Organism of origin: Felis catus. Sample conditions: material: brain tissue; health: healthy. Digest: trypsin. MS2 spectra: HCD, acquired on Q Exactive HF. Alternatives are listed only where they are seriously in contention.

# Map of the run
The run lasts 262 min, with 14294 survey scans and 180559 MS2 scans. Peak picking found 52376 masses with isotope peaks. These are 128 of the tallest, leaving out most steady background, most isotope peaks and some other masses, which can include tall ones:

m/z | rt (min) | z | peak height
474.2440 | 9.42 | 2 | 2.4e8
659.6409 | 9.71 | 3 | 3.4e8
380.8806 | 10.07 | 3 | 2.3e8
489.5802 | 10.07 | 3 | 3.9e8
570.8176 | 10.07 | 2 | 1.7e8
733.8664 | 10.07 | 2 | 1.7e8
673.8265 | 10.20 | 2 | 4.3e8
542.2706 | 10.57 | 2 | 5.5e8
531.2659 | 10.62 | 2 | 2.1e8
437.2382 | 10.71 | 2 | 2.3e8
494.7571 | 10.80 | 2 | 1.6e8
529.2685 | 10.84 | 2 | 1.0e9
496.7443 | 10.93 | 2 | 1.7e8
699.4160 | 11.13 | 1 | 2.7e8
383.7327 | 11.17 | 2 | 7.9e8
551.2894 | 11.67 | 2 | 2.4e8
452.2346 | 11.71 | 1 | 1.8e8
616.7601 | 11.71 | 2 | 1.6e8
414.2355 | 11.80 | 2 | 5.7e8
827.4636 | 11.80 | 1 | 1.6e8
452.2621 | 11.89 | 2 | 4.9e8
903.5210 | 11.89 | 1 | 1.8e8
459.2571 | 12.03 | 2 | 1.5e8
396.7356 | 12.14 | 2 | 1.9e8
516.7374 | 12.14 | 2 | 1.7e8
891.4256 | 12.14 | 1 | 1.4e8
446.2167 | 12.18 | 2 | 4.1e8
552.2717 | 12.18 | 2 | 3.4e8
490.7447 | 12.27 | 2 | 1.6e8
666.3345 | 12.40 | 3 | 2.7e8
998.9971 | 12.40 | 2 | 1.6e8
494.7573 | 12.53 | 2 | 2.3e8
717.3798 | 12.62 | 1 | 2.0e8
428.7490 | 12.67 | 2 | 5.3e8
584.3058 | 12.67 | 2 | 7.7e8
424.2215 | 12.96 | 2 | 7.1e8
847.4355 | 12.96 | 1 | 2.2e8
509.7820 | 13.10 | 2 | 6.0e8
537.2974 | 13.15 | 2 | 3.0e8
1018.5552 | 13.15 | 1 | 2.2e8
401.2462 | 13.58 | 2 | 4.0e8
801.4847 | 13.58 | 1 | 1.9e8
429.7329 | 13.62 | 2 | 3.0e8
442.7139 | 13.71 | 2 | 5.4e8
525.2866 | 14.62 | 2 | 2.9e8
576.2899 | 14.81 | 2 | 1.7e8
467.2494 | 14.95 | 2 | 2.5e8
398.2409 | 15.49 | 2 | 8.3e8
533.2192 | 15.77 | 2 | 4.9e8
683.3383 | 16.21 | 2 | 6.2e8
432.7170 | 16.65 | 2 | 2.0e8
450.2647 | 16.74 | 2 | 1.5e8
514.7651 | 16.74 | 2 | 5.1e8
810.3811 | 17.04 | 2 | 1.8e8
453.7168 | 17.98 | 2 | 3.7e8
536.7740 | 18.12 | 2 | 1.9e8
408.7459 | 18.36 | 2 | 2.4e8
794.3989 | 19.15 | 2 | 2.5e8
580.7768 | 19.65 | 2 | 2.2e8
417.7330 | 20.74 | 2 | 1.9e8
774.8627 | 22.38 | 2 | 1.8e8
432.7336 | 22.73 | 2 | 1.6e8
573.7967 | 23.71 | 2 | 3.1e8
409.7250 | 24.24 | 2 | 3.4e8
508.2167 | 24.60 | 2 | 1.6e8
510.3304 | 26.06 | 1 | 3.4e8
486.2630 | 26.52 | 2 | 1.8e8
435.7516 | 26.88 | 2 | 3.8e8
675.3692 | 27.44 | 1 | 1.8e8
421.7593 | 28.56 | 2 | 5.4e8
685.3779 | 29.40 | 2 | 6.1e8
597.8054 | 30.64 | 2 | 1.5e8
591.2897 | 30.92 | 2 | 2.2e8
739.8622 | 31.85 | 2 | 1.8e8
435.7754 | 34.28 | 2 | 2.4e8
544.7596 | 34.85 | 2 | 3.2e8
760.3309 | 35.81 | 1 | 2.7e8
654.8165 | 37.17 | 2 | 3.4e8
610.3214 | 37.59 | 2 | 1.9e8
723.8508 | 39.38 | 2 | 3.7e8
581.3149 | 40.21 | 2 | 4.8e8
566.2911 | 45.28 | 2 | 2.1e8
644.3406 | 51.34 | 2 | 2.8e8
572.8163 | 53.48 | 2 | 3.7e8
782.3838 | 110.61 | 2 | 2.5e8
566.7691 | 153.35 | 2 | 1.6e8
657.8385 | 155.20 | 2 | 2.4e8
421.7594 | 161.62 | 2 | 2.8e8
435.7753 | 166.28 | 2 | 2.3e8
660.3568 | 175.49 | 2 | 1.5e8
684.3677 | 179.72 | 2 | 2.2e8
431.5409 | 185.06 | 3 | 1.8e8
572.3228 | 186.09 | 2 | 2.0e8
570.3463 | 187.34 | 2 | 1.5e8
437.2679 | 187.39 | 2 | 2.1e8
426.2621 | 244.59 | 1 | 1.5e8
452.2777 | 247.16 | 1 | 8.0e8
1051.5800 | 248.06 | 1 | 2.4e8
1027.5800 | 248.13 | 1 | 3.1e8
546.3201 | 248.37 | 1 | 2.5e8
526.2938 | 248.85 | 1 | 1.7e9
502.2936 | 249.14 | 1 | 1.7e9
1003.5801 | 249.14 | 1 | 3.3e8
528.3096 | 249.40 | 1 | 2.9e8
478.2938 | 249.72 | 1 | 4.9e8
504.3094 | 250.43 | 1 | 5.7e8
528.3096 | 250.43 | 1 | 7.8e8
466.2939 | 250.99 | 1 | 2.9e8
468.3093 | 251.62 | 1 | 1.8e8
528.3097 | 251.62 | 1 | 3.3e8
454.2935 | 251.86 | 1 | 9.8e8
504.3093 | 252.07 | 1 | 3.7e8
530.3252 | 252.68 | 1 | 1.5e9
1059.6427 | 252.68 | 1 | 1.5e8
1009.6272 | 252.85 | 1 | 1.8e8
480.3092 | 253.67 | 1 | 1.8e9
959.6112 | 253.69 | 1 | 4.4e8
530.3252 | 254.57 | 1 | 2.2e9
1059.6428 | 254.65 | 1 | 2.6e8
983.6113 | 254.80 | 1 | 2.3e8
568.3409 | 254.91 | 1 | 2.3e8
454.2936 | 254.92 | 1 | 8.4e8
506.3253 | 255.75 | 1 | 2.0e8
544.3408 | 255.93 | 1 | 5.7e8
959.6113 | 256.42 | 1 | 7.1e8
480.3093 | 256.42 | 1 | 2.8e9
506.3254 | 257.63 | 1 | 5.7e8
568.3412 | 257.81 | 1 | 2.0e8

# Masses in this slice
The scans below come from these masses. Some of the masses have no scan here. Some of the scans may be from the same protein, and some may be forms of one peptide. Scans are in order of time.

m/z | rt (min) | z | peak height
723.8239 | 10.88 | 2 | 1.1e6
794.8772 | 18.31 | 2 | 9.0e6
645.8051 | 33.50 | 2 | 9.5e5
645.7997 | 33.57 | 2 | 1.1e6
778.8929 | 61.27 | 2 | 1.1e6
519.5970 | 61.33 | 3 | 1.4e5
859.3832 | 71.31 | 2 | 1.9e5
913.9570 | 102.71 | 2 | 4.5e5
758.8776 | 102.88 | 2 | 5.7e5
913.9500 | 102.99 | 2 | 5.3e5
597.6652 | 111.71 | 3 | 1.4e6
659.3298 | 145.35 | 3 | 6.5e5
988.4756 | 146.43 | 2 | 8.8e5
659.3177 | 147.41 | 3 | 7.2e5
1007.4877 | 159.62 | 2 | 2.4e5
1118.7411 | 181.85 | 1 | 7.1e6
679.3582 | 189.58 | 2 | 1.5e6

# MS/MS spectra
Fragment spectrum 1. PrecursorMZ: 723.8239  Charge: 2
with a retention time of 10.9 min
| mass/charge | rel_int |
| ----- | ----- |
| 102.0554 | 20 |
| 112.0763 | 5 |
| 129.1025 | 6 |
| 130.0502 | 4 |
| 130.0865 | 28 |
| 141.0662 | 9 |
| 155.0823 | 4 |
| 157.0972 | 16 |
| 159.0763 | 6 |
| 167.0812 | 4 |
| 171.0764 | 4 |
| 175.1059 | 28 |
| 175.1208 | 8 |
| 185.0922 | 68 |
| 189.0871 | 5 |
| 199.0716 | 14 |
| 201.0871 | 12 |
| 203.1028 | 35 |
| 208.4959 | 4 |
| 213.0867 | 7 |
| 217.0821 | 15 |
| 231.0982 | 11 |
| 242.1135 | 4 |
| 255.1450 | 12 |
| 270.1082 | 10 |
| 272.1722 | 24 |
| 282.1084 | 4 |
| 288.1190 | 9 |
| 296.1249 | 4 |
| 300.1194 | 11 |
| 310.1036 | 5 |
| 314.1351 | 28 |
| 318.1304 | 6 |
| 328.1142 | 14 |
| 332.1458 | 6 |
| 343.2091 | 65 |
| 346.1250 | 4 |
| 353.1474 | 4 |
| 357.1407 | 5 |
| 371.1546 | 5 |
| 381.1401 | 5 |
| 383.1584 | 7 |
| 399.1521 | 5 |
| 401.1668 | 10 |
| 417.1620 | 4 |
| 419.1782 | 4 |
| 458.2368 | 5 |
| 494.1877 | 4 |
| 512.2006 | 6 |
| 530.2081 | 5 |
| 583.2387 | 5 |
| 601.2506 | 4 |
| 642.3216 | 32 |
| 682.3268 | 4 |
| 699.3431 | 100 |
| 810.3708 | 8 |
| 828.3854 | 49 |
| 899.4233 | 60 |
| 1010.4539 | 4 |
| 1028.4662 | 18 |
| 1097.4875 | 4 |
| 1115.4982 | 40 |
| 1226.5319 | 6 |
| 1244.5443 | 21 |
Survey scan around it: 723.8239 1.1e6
Candidate: TTESEAEGPSDAPR
Conf.: 99%
Competing matches: none found
Assigned peaks: y_7 699.3431, b_2-H2O 185.0922, y_3 343.2091, y_9 899.4233, y_8 828.3854, y_11 1115.4982, b_2 203.1028, y_6 642.3216, a_2 175.1059, b_3-H2O 314.1351, y_2 272.1722, y_12 1244.5443, E immonium 102.0554, y_10 1028.4662, internal ES 217.0821, internal ES-H2O 199.0716, internal ESE-H2O 328.1142, internal EA 201.0871, y_2-NH3 255.1450, internal TE 231.0982, internal PSD 300.1194, b_4-H2O 401.1668, internal SEA-H2O 270.1082, internal SEA 288.1190, y_8-H2O 810.3708, y_1 175.1208, internal TE-H2O 213.0867, internal TES 318.1304, b_3 332.1458, y_12-H2O 1226.5319, internal EGPS 371.1546, internal GPSD 357.1407, internal ES-CO 189.0871, b_5-H2O 530.2081, y_4 458.2368, internal ESE 346.1250, internal PSD-H2O 282.1084, internal GP 155.0823, internal ESEA 417.1620, y_10-H2O 1010.4539, b_6-H2O 601.2506, b_4 419.1782, y_11-H2O 1097.4875, internal GPS 242.1135

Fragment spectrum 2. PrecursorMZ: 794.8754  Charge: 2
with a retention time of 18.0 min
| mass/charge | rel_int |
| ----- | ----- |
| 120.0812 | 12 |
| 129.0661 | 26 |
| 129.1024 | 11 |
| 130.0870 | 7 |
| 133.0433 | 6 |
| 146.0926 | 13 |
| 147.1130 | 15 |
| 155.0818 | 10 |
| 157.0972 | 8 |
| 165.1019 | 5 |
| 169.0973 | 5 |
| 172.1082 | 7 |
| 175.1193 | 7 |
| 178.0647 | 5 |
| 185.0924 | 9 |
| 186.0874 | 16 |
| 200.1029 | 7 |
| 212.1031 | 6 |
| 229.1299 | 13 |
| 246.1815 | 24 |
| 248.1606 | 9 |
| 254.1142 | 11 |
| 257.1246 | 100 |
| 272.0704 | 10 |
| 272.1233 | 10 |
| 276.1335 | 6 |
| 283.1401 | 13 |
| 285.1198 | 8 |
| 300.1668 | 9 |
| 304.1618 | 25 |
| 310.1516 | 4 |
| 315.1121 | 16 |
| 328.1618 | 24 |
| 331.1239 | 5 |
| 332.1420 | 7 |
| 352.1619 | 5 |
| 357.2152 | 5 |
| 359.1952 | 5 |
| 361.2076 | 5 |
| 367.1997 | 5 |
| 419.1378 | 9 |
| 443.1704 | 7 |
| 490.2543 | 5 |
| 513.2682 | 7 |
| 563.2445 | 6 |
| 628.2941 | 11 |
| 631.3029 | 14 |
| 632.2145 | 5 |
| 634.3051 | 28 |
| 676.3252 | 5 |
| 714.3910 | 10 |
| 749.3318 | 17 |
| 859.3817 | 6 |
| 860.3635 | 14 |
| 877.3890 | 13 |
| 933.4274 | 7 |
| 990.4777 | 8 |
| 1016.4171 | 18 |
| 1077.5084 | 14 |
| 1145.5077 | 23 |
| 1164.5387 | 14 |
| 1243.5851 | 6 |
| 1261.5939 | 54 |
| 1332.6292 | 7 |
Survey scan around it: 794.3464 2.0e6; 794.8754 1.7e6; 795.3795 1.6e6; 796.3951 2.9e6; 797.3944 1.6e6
Candidate: AGQAPSSIQDGSEDVK
Conf.: 99%
Competing matches: none found
Assigned peaks: b_3 257.1246, y_12 1261.5939, y_6 634.3051, b_2 129.0661, b_4 328.1618, y_2 246.1815, y_7 749.3318, internal GQ 186.0874, y_1 147.1130, y_11 1164.5387, y_12++ 631.3029, y_10 1077.5084, y_8-NH3 860.3635, a_3 229.1299, y_8 877.3890, y_1-H2O 129.1024, internal PSS-H2O 254.1142, internal PSSIQD 628.2941, internal PSS 272.1233, internal PS 185.0924, a_4 300.1668, y_9 990.4777, internal PS-CO 157.0972, y_13 1332.6292, internal QA 200.1029, y_1-NH3 130.0870, internal PSSIQ 513.2682, internal QA-CO 172.1082, y_12-H2O 1243.5851, y_8-H2O 859.3817, internal AP 169.0973, y_3 361.2076, y_4 490.2543, b_4-H2O 310.1516

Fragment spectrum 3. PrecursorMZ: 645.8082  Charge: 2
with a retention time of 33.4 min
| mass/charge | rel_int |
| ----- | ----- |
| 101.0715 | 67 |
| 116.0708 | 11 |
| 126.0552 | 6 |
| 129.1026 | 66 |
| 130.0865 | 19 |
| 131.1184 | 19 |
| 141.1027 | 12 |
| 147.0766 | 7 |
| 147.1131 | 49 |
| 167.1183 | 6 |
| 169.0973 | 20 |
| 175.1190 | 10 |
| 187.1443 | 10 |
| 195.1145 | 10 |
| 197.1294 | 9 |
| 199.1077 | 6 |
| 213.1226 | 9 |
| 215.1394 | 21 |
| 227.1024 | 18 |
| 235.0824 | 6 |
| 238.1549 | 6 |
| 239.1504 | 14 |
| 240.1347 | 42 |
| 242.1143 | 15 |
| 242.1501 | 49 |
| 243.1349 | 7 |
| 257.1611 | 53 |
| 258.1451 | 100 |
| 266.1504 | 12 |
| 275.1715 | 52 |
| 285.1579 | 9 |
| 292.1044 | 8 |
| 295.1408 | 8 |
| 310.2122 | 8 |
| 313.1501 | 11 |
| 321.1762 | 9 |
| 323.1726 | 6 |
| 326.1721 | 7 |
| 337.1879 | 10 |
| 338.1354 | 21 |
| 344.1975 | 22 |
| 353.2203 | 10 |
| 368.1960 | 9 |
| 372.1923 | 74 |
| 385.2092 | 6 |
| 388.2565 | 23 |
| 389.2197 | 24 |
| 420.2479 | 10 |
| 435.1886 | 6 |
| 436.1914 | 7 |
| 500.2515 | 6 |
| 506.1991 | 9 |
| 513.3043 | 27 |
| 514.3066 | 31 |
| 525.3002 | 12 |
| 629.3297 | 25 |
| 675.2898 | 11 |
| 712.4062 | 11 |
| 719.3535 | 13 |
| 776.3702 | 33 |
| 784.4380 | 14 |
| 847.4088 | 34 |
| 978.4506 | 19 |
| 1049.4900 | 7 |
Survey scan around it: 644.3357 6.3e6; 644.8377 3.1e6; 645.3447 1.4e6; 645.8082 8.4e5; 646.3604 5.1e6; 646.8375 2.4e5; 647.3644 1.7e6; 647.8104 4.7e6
Candidate: SGPAMAGPLSSC(cam)R
Conf.: 90%
Competing matches: none found
Assigned peaks: y_8 847.4088, y_7 776.3702, y_9 978.4506, b_3 242.1143, y_6 719.3535, b_4 313.1501, y_1 175.1190, a_4 285.1579, b_4-H2O 295.1408, y_10 1049.4900

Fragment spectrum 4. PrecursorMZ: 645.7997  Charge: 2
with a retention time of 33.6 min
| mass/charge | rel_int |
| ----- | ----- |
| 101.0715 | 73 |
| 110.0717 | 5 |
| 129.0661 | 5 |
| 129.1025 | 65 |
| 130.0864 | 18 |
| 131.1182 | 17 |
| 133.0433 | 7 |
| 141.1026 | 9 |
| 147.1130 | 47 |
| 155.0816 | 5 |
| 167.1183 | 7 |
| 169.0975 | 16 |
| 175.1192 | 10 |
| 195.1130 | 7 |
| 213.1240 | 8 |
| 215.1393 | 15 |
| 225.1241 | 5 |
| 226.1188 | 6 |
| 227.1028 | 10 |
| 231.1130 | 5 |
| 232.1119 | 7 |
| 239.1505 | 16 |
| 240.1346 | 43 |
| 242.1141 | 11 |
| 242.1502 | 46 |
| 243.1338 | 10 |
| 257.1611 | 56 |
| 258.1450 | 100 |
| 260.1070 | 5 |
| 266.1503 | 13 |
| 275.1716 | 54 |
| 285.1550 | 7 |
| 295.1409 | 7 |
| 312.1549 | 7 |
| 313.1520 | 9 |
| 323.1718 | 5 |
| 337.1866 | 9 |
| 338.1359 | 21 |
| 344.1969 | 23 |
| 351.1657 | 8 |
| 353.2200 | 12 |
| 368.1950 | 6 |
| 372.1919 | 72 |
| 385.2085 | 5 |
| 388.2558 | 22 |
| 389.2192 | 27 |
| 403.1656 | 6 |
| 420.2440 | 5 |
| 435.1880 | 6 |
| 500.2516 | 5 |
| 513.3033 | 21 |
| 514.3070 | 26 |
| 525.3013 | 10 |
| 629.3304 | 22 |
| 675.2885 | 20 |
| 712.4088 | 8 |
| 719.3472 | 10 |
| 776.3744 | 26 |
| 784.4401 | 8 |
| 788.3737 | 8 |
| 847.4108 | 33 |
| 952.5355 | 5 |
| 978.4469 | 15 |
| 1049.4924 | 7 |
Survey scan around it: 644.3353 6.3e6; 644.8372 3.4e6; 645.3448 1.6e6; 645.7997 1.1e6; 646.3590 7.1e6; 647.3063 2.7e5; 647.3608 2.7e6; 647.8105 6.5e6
Same precursor as scan 3 and at about the same time. The peaks in common include that scan's b_3, b_4, y_1, y_6, y_7, y_8, y_9 and y_10.
Candidate: SGPAMAGPLSSC(cam)R
Conf.: 90%
Competing matches: none found
Assigned peaks: y_8 847.4108, y_7 776.3744, y_9 978.4469, b_3 242.1141, y_6 719.3472, y_1 175.1192, b_4 313.1520, b_4-H2O 295.1409, a_4 285.1550, y_10 1049.4924, C(cam) immonium 133.0433

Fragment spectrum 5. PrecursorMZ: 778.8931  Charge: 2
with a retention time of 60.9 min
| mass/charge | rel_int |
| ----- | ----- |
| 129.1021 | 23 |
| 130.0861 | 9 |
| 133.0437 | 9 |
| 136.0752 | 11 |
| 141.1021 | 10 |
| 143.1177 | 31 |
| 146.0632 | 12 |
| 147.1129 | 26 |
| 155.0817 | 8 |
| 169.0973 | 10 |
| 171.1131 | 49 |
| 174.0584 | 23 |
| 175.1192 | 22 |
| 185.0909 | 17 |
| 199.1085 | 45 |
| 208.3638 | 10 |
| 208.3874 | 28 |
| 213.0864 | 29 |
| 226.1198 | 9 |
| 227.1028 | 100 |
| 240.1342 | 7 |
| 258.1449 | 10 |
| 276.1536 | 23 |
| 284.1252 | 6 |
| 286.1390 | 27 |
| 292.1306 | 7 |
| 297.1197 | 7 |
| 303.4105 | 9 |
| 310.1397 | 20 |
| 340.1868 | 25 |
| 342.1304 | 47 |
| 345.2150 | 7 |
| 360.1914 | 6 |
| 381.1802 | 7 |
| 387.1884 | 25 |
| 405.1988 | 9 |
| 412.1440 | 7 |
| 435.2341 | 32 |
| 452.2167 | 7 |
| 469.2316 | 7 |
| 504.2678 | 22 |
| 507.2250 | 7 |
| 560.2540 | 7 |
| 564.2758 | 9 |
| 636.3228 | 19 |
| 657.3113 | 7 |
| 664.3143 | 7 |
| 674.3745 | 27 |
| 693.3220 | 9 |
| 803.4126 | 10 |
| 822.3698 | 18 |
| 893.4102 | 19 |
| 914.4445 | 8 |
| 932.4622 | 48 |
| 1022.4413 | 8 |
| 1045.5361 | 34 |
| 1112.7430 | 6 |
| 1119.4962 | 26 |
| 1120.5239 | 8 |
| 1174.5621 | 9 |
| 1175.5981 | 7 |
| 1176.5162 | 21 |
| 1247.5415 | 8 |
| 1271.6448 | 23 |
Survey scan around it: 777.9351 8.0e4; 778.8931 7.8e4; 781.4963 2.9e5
Candidate: VADPEIEEGLVEEK
Conf.: 99%
Competing matches: none found
Assigned peaks: b_2 171.1131, y_8 932.4622, internal DPE 342.1304, y_9 1045.5361, a_2 143.1177, y_6 674.3745, b_3 286.1390, y_1 147.1129, internal PEI 340.1868, y_3-H2O 387.1884, y_11 1271.6448, y_2 276.1536, y_1-H2O 129.1021, y_4 504.2678, y_11++ 636.3228, a_3 258.1449, y_7 803.4126, y_3 405.1988, y_10 1174.5621, y_1-NH3 130.0861, y_8-H2O 914.4445, internal PEIE 469.2316, internal ADP 284.1252

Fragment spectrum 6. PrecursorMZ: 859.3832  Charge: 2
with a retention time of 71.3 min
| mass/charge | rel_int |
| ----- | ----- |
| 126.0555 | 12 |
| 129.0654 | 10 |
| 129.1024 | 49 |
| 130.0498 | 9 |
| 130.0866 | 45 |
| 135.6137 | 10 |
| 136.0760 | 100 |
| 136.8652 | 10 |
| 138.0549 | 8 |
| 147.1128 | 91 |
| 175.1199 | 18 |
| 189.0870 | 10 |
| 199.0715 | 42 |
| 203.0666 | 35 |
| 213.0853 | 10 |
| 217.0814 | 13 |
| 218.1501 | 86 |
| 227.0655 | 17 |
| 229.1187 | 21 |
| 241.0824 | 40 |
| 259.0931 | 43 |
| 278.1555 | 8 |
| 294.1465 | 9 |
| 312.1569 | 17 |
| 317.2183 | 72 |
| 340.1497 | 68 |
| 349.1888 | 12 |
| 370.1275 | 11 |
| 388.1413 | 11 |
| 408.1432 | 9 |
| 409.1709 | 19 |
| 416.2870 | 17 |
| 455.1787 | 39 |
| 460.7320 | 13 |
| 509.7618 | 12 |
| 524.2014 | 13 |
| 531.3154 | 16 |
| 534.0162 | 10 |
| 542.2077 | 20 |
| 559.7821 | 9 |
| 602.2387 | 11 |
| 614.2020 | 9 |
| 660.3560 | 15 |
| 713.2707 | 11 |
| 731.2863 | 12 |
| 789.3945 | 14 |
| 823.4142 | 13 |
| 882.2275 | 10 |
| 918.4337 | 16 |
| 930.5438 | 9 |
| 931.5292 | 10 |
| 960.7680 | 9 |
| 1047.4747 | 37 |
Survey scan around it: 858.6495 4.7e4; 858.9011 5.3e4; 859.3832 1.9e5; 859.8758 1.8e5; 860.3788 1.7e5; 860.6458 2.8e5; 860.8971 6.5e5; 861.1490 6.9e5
Candidate: (pyro)-QDLDSEEEEEDVVAK
Conf.: 90%
Competing matches: none found
Assigned peaks: y_1 147.1128, y_2 218.1501, y_3 317.2183, b_3 340.1497, y_1-H2O 129.1024, y_1-NH3 130.0866, internal EE 259.0931, a_2 199.0715, internal EE-H2O 241.0824, b_4 455.1787, y_9 1047.4747, internal DS 203.0666, internal DL 229.1187, b_5 542.2077, a_3 312.1569, b_2 227.0655, y_4 416.2870, y_5 531.3154, y_8 918.4337, y_6 660.3560, y_7 789.3945, internal SE 217.0814, b_5-H2O 524.2014, internal SE-CO 189.0870

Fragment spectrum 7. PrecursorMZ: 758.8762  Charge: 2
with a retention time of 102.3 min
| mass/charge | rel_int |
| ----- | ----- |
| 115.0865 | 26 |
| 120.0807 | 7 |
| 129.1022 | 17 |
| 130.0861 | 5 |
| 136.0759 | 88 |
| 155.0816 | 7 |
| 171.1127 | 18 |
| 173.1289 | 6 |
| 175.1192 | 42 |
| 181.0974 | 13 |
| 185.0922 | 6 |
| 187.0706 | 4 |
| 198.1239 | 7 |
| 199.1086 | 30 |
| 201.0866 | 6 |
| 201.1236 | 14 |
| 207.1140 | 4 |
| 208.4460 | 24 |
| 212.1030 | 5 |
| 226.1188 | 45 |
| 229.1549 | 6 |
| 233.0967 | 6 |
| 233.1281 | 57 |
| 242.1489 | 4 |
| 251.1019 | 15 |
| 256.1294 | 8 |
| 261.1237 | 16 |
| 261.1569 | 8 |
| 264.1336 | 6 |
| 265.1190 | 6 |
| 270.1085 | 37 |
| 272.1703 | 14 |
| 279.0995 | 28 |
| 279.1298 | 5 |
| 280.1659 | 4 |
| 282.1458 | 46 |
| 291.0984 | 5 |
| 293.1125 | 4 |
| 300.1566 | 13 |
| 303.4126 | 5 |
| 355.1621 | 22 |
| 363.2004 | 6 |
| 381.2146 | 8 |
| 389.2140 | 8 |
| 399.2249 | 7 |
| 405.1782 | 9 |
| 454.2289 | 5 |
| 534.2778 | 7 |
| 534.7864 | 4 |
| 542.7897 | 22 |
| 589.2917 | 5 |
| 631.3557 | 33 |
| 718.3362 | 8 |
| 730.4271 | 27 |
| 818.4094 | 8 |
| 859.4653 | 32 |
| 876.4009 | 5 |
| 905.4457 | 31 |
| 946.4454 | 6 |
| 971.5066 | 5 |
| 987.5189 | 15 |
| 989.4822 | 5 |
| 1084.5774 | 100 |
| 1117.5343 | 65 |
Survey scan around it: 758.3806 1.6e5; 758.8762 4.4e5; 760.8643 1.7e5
Candidate: TPTVPDSPGYAGPTR selected as M+1
Conf.: 85%
Competing matches: none found
Assigned peaks: Y immonium 136.0759, y_11 1117.5343, b_3-H2O 282.1458, internal AGP 226.1188, y_1 175.1192, y_9 905.4457, b_2 199.1086, a_2 171.1127, b_3 300.1566, b_2-H2O 181.0974, internal SPGY 405.1782, y_8 818.4094, internal GPT 256.1294, b_4-H2O 381.2146, b_4 399.2249

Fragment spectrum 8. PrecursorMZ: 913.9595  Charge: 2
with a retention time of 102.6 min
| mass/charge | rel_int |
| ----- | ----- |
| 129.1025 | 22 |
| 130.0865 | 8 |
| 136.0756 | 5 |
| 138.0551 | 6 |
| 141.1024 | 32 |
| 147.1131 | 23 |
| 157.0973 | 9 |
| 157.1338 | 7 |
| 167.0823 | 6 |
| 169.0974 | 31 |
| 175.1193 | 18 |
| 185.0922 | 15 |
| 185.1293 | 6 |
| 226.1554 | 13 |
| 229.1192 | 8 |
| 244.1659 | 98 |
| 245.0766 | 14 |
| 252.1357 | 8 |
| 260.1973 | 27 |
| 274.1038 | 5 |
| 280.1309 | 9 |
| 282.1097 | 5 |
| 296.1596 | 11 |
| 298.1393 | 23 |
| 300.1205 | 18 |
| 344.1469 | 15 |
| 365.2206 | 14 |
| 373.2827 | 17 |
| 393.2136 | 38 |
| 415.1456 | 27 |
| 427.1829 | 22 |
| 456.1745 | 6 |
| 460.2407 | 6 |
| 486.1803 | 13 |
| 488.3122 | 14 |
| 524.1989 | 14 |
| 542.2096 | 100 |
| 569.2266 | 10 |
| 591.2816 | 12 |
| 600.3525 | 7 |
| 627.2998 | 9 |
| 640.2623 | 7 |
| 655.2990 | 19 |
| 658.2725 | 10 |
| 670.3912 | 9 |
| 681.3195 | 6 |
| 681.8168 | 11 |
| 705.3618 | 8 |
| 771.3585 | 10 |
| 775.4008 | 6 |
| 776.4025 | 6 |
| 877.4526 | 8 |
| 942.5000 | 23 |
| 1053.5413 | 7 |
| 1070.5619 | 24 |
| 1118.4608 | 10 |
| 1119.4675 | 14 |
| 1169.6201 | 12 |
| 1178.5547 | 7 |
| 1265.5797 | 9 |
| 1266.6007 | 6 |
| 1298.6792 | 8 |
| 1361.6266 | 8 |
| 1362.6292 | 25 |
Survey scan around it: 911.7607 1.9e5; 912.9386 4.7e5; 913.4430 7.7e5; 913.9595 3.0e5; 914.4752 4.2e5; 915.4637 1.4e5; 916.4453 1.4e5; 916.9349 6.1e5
Candidate: AISEGAEVQGSGAPVAVER
Conf.: 90%
Competing matches: none found
Assigned peaks: a_3 244.1659, y_11 1070.5619, y_10 942.5000, y_1 175.1193, y_12 1169.6201, y_6 670.3912, y_15-NH3++ 705.3618, y_13 1298.6792, a_2 157.1338, y_11-NH3 1053.5413, b_2 185.1293, internal SEG 274.1038

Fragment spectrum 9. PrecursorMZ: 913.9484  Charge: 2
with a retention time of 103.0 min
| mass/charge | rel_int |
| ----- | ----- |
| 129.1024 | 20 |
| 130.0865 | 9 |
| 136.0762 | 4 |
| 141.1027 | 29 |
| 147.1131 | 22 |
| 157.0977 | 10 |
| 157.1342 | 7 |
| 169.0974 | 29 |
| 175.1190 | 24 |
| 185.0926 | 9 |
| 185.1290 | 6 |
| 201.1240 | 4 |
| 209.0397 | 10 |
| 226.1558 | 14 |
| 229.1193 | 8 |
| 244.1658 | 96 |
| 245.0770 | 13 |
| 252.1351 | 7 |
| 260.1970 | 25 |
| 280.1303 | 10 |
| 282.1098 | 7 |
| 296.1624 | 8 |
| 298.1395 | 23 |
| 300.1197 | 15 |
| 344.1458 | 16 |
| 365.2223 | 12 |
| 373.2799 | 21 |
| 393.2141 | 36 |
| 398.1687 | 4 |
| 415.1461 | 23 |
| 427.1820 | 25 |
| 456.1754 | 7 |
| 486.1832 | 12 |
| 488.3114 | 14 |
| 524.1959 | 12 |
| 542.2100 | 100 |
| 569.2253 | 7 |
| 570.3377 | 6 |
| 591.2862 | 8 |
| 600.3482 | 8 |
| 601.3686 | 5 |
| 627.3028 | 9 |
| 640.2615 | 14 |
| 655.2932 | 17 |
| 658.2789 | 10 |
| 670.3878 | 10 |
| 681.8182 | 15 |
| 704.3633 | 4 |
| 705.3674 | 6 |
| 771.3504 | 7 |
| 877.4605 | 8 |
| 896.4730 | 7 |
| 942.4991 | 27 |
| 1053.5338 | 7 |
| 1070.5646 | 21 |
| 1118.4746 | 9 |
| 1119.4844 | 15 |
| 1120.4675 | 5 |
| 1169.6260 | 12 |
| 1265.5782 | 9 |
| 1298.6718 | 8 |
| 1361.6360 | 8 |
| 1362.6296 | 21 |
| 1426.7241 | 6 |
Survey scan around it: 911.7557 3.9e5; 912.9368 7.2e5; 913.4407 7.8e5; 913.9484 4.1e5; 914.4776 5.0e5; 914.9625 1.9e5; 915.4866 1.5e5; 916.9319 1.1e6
The same precursor as scan 8 and at about the same time. Recurring here: scan 8's b_2, y_1, y_6, y_10, y_11, y_12 and y_13.
Candidate: AISEGAEVQGSGAPVAVER
Conf.: 90%
Competing matches: none found
Assigned peaks: a_3 244.1658, y_10 942.4991, y_1 175.1190, y_11 1070.5646, y_12 1169.6260, y_6 670.3878, y_13 1298.6718, a_2 157.1342, y_11-NH3 1053.5338, y_15 1426.7241, b_2 185.1290

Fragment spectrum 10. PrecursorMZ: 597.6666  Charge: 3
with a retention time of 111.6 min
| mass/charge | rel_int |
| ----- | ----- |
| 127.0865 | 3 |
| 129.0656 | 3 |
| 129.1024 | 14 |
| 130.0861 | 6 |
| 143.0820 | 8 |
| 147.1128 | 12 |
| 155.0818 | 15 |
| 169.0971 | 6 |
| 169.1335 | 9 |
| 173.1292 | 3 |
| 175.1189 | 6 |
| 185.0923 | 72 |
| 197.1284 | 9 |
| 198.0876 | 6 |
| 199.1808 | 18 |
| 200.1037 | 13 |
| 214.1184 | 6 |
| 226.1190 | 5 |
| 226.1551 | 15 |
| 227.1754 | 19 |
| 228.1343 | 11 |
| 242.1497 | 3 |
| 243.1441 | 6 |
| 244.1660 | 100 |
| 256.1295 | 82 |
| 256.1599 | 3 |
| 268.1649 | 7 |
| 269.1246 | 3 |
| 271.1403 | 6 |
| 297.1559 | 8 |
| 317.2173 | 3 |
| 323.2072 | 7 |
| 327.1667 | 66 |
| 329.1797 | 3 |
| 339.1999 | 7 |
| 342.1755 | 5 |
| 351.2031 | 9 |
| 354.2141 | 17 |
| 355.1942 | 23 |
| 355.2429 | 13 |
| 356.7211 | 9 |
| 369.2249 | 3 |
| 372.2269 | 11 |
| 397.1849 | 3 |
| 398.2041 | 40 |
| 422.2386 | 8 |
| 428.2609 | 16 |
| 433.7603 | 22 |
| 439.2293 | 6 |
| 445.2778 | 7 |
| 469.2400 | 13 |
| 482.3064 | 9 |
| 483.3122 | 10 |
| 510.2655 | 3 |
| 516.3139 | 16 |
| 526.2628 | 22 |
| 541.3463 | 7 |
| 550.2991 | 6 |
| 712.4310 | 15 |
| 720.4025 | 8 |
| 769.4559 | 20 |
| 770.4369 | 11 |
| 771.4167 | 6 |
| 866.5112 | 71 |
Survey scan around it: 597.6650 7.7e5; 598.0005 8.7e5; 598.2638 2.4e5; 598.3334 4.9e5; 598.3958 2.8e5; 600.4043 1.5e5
Candidate: (ac)-AAAAAAGAASGLPGPVAQGLK
Conf.: 99%
Competing matches: none found
Assigned peaks: b_3 256.1295, b_2 185.0923, y_9 866.5112, b_4 327.1667, b_5 398.2041, b_7 526.2628, y_9++ 433.7603, y_8 769.4559, y_5 516.3139, y_7 712.4310, internal PG 155.0818, y_1-H2O 129.1024, b_6 469.2400, internal AQ 200.1037, y_1 147.1128, a_3 228.1343, y_7++ 356.7211, internal PV 197.1284, internal PV-CO 169.1335, internal PGPV 351.2031, internal AA 143.0820, internal PGPVA 422.2386, internal GLP 268.1649, y_4 445.2778, y_1-NH3 130.0861, internal AAA 214.1184, internal PGPVAQ 550.2991, internal AAAG 271.1403, internal ASGL 329.1797, y_3 317.2173, internal PG-CO 127.0865, internal AG 129.0656

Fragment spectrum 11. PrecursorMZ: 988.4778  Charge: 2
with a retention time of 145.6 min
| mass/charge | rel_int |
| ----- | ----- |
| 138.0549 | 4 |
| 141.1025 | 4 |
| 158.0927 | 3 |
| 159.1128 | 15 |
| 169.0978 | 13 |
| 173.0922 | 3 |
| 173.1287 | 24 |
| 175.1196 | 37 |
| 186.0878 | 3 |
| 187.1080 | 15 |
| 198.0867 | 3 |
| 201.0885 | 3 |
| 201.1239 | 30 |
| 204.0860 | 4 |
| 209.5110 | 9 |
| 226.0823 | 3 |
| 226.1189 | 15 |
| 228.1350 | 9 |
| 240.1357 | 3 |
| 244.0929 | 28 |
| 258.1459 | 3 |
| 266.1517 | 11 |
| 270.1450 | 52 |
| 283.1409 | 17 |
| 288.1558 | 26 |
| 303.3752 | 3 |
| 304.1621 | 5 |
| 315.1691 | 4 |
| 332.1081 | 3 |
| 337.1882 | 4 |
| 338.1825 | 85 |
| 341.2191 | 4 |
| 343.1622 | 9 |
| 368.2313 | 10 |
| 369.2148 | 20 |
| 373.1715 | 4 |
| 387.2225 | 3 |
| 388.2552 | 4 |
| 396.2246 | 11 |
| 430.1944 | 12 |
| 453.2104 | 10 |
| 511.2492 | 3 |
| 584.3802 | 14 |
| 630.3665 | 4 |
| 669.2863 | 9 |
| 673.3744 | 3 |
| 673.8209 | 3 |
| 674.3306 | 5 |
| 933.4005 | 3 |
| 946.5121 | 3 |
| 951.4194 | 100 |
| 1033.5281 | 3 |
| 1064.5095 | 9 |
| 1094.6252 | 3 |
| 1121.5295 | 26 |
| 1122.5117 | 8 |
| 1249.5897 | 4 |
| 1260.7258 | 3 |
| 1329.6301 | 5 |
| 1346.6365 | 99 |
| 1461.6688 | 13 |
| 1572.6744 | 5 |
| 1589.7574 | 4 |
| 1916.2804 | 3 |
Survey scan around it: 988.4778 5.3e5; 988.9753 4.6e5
Candidate: SLSVQDPQGLPNASEDYR
Conf.: 99%
Competing matches: none found
Assigned peaks: y_8 951.4194, y_12 1346.6365, y_2 338.1825, b_3-H2O 270.1450, y_1 175.1196, b_2 201.1239, internal QD 244.0929, y_10 1121.5295, b_3 288.1558, a_2 173.1287, b_4-H2O 369.2148, internal PQG 283.1409, internal SV-CO 159.1128, internal PQ 226.1189, internal SV 187.1080, internal SV-H2O 169.0978, y_13 1461.6688, internal SVQD 430.1944, internal PQGL 396.2246, y_3 453.2104, y_5 669.2863, internal VQ 228.1350, internal VQD 343.1622, y_9 1064.5095, y_11 1249.5897, internal SVQ 315.1691, y_1-NH3 158.0927, b_4 387.2225, y_8-H2O 933.4005, internal QG 186.0878, y_12++ 673.8209, internal SED 332.1081

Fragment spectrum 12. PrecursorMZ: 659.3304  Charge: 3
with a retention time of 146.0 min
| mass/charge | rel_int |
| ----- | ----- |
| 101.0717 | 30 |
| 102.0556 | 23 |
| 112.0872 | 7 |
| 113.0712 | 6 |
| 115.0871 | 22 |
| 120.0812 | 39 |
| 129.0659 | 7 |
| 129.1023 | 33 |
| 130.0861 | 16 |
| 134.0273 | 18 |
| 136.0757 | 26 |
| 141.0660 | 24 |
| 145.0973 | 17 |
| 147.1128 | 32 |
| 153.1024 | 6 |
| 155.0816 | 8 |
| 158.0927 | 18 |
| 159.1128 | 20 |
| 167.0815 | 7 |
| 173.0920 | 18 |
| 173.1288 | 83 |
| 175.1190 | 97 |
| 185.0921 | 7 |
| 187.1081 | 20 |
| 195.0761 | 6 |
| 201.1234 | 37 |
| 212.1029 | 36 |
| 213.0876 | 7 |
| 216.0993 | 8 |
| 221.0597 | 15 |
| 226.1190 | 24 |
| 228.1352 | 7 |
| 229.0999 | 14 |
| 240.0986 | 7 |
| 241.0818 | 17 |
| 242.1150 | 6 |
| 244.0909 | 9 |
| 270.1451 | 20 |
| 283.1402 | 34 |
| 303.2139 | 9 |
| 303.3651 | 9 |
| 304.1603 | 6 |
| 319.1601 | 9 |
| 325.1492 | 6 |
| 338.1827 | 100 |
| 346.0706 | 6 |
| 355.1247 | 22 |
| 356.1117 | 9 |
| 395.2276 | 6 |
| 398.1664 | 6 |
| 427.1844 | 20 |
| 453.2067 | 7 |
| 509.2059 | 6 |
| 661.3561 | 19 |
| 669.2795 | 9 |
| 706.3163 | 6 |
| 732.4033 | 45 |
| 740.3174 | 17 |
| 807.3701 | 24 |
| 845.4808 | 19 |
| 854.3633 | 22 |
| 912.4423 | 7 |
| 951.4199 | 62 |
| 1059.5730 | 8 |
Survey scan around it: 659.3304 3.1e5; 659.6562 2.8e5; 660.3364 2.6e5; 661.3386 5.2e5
Same neutral mass as scan 11, at another charge and at about the same time. Shared peaks include scan 11's b_2, y_1, y_2, y_3, y_5 and y_8.
Candidate: SLSVQDPQGLPNASEDYR
Conf.: 90%
Competing matches: none found
Assigned peaks: y_2 338.1827, y_1 175.1190, a_2 173.1288, y_8 951.4199, b_2 201.1234, internal PQG 283.1402, Q immonium 101.0717, Y immonium 136.0757, E immonium 102.0556, y_7 854.3633, b_3-H2O 270.1451, y_1-NH3 158.0927, y_6 740.3174, y_5 669.2795, R-NH3 immonium 112.0872, b_9 912.4423, y_3 453.2067, internal DPQG 398.1664

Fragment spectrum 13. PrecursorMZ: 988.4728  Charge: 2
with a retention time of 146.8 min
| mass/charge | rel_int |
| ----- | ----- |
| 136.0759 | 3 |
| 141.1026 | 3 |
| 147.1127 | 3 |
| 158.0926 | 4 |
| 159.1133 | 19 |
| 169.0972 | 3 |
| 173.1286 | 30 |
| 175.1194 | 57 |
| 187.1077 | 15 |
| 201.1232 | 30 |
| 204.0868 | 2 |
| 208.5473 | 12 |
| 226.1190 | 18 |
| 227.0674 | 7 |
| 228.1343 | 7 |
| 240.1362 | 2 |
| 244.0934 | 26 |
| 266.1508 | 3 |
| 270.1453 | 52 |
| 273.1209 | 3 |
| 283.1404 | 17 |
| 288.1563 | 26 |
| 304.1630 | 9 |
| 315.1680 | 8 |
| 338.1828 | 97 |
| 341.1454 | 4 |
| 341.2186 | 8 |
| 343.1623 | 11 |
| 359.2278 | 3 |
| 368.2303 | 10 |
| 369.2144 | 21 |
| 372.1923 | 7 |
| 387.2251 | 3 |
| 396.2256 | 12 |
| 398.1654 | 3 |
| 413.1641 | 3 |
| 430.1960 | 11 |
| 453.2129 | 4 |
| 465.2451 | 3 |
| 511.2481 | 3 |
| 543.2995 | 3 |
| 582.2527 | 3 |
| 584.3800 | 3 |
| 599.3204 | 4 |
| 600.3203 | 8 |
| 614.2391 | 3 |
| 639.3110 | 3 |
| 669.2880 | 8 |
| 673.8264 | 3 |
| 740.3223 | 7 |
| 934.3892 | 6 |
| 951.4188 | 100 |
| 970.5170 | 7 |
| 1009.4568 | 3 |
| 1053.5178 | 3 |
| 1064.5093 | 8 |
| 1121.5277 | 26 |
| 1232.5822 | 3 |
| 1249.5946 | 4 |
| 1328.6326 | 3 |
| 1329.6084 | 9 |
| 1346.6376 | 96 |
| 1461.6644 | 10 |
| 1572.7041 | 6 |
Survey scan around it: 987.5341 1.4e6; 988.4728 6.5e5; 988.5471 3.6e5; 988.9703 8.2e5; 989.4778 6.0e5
Same precursor as scan 11. Shared peaks include that scan's y_5, y_8, y_9, y_10, y_11, y_12, y_12++ and y_13.
Candidate: SLSVQDPQGLPNASEDYR
Conf.: 99%
Competing matches: none found
Assigned peaks: y_8 951.4188, y_2 338.1828, y_12 1346.6376, y_1 175.1194, b_3-H2O 270.1453, a_2 173.1286, b_2 201.1232, y_10 1121.5277, internal QD 244.0934, b_3 288.1563, b_4-H2O 369.2144, internal SV-CO 159.1133, internal PQ 226.1190, internal PQG 283.1404, internal SV 187.1077, internal PQGL 396.2256, internal SVQD 430.1960, internal VQD 343.1623, y_13 1461.6644, y_12-NH3 1329.6084, y_5 669.2880, internal SVQ 315.1680, y_9 1064.5093, internal VQ 228.1343, y_6 740.3223, y_14-NH3 1572.7041, y_8-NH3 934.3892, internal QDP 341.1454, y_11 1249.5946, y_1-NH3 158.0926, y_3 453.2129, y_4 582.2527, y_12-H2O 1328.6326, internal SV-H2O 169.0972, b_4 387.2251, internal DPQG 398.1654, internal NAS 273.1209, y_12++ 673.8264, internal PNASED 614.2391, Y immonium 136.0759, a_4 359.2278

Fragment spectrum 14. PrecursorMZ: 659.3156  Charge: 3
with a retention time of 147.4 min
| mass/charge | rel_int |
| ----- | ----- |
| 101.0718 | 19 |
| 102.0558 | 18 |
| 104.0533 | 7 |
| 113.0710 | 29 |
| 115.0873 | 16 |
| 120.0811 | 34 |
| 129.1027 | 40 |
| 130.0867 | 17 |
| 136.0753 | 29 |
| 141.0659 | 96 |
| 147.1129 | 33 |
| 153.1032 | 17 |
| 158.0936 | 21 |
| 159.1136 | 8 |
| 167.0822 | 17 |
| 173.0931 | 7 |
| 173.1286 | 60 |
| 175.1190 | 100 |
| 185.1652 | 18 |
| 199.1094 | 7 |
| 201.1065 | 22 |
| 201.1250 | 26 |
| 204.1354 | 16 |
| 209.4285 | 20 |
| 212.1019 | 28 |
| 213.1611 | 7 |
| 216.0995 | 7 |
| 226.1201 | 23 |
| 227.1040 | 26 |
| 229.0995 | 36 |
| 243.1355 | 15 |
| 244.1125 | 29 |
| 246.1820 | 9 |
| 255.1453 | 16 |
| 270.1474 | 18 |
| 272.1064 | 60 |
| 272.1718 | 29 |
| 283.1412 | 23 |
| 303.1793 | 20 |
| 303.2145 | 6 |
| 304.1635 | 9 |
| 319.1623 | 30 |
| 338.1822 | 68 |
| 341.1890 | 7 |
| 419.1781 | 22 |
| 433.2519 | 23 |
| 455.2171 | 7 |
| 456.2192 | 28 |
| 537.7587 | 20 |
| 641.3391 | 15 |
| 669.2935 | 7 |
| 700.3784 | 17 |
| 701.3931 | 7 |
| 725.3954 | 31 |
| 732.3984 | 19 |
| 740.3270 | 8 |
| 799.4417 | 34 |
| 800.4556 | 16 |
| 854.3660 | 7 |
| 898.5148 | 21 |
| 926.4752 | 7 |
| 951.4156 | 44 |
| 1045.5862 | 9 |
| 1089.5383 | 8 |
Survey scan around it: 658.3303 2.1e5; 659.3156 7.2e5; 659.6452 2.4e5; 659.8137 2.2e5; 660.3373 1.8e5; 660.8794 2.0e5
Same neutral mass as scan 13, in a different charge state. Recurring here: that scan's b_2, y_1, y_2, y_5, y_6 and y_8.
Candidate: SLSVQDPQGLPNASEDYR
Conf.: 90%
Competing matches: none found
Assigned peaks: y_1 175.1190, y_2 338.1822, a_2 173.1286, y_8 951.4156, Y immonium 136.0753, y_3++ 227.1040, b_2 201.1250, internal PQG 283.1412, y_7-NH3++ 419.1781, y_1-NH3 158.0936, Q immonium 101.0718, E immonium 102.0558, b_3-H2O 270.1474, y_6 740.3270, y_7 854.3660, y_5 669.2935

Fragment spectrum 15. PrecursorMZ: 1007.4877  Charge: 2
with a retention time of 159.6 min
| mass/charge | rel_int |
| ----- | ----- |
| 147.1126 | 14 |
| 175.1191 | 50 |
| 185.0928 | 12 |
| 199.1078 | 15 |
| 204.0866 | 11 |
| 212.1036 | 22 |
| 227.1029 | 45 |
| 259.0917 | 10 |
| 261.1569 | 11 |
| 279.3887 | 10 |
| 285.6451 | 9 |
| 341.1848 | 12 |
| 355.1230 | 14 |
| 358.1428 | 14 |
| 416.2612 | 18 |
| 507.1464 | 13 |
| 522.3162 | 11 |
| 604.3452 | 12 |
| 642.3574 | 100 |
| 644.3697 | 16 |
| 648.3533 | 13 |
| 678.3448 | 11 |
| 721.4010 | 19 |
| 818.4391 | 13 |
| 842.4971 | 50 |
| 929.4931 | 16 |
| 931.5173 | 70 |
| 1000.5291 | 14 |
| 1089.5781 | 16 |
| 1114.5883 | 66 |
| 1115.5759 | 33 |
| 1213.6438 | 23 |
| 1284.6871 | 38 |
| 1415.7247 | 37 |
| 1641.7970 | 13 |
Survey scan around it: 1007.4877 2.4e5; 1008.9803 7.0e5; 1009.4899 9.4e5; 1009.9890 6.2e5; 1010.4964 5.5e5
Candidate: EENPEMAVNASSIPEQIR
Conf.: 99%
Competing matches: none found
Assigned peaks: y_5 642.3574, y_10 1114.5883, y_1 175.1191, internal PE 227.1029, y_12 1284.6871, y_13 1415.7247, y_11 1213.6438, internal NP 212.1036, y_3 416.2612, y_8 929.4931, internal PE-CO 199.1078, internal PEM 358.1428, y_9 1000.5291, b_3-H2O 355.1230, y_15 1641.7970, b_2 259.0917

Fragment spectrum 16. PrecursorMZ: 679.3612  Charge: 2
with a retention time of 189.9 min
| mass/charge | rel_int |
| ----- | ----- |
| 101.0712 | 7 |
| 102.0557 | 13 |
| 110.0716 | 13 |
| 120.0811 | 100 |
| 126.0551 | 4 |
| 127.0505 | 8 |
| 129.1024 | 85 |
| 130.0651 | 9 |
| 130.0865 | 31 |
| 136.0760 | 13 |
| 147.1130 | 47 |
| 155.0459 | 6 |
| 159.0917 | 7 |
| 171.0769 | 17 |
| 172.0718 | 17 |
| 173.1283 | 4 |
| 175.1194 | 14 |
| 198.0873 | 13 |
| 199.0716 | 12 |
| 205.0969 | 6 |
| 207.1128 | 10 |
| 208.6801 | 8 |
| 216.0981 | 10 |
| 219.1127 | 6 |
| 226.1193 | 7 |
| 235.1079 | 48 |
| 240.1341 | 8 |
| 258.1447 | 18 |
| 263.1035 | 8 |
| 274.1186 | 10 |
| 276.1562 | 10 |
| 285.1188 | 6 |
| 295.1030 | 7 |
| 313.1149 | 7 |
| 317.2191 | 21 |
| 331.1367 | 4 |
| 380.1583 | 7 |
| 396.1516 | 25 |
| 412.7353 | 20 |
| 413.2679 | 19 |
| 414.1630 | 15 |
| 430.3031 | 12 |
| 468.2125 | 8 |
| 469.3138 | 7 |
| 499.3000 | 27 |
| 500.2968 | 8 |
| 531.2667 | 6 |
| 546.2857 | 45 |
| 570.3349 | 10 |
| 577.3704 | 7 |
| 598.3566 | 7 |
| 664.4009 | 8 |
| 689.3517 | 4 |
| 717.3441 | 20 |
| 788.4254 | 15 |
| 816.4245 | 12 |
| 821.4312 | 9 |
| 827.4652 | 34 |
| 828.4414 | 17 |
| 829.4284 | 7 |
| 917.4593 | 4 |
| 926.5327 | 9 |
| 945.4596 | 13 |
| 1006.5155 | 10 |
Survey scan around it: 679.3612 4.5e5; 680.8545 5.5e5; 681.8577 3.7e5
Candidate: ESNTVYSFLGLK
Conf.: 99%
Competing matches: none found
Assigned peaks: F immonium 120.0811, y_1-H2O 129.1024, y_1 147.1130, y_7 827.4652, y_1-NH3 130.0865, y_3 317.2191, b_4-H2O 414.1630, Y immonium 136.0760, a_1 102.0557, y_4 430.3031, b_2-H2O 199.0716, y_8 926.5327, y_6 664.4009, b_3-H2O 313.1149, y_5 577.3704

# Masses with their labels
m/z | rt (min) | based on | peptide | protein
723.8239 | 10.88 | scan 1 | TTESEAEGPSDAPR | FBXO41
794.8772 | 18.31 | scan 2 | AGQAPSSIQDGSEDVK | CAMK4
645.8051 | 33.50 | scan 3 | SGPAMAGPLSSC(cam)R | FBXO41
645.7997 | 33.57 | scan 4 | SGPAMAGPLSSC(cam)R | FBXO41
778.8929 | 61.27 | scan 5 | VADPEIEEGLVEEK | CAMK4
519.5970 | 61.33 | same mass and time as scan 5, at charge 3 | VADPEIEEGLVEEK | CAMK4
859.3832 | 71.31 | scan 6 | (pyro)-QDLDSEEEEEDVVAK | RETREG2
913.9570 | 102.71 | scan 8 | AISEGAEVQGSGAPVAVER | CAMK4
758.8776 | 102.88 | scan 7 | TPTVPDSPGYAGPTR selected as M+1 | AJM1
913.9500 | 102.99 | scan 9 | AISEGAEVQGSGAPVAVER | CAMK4
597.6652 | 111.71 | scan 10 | (ac)-AAAAAAGAASGLPGPVAQGLK | IPO9
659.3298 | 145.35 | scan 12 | SLSVQDPQGLPNASEDYR | STK39
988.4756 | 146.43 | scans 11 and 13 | SLSVQDPQGLPNASEDYR | STK39
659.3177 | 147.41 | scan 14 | SLSVQDPQGLPNASEDYR | STK39
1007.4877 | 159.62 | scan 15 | EENPEMAVNASSIPEQIR | STK39
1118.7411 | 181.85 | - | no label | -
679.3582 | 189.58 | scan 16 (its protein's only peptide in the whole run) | ESNTVYSFLGLK | SH3BGRL2 (rests on one peptide)

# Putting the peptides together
- Scans 1, 3 and 4: 2 peptides of F-box protein 41 (FBXO41, A0ABI7X8S5). These scans cover residues 489-515 of its 871 residues.
- Scans 2, 5, 8 and 9: 3 peptides of Protein kinase domain-containing protein (CAMK4, A0ABI7YW22). These scans cover residues 520-554 and 592-605 of its 638 residues.
- Scans 11, 12, 13, 14 and 15: 2 peptides of non-specific serine/threonine protein kinase (STK39, A0ABI7Z1A7). These scans cover residues 409-444 of its 553 residues.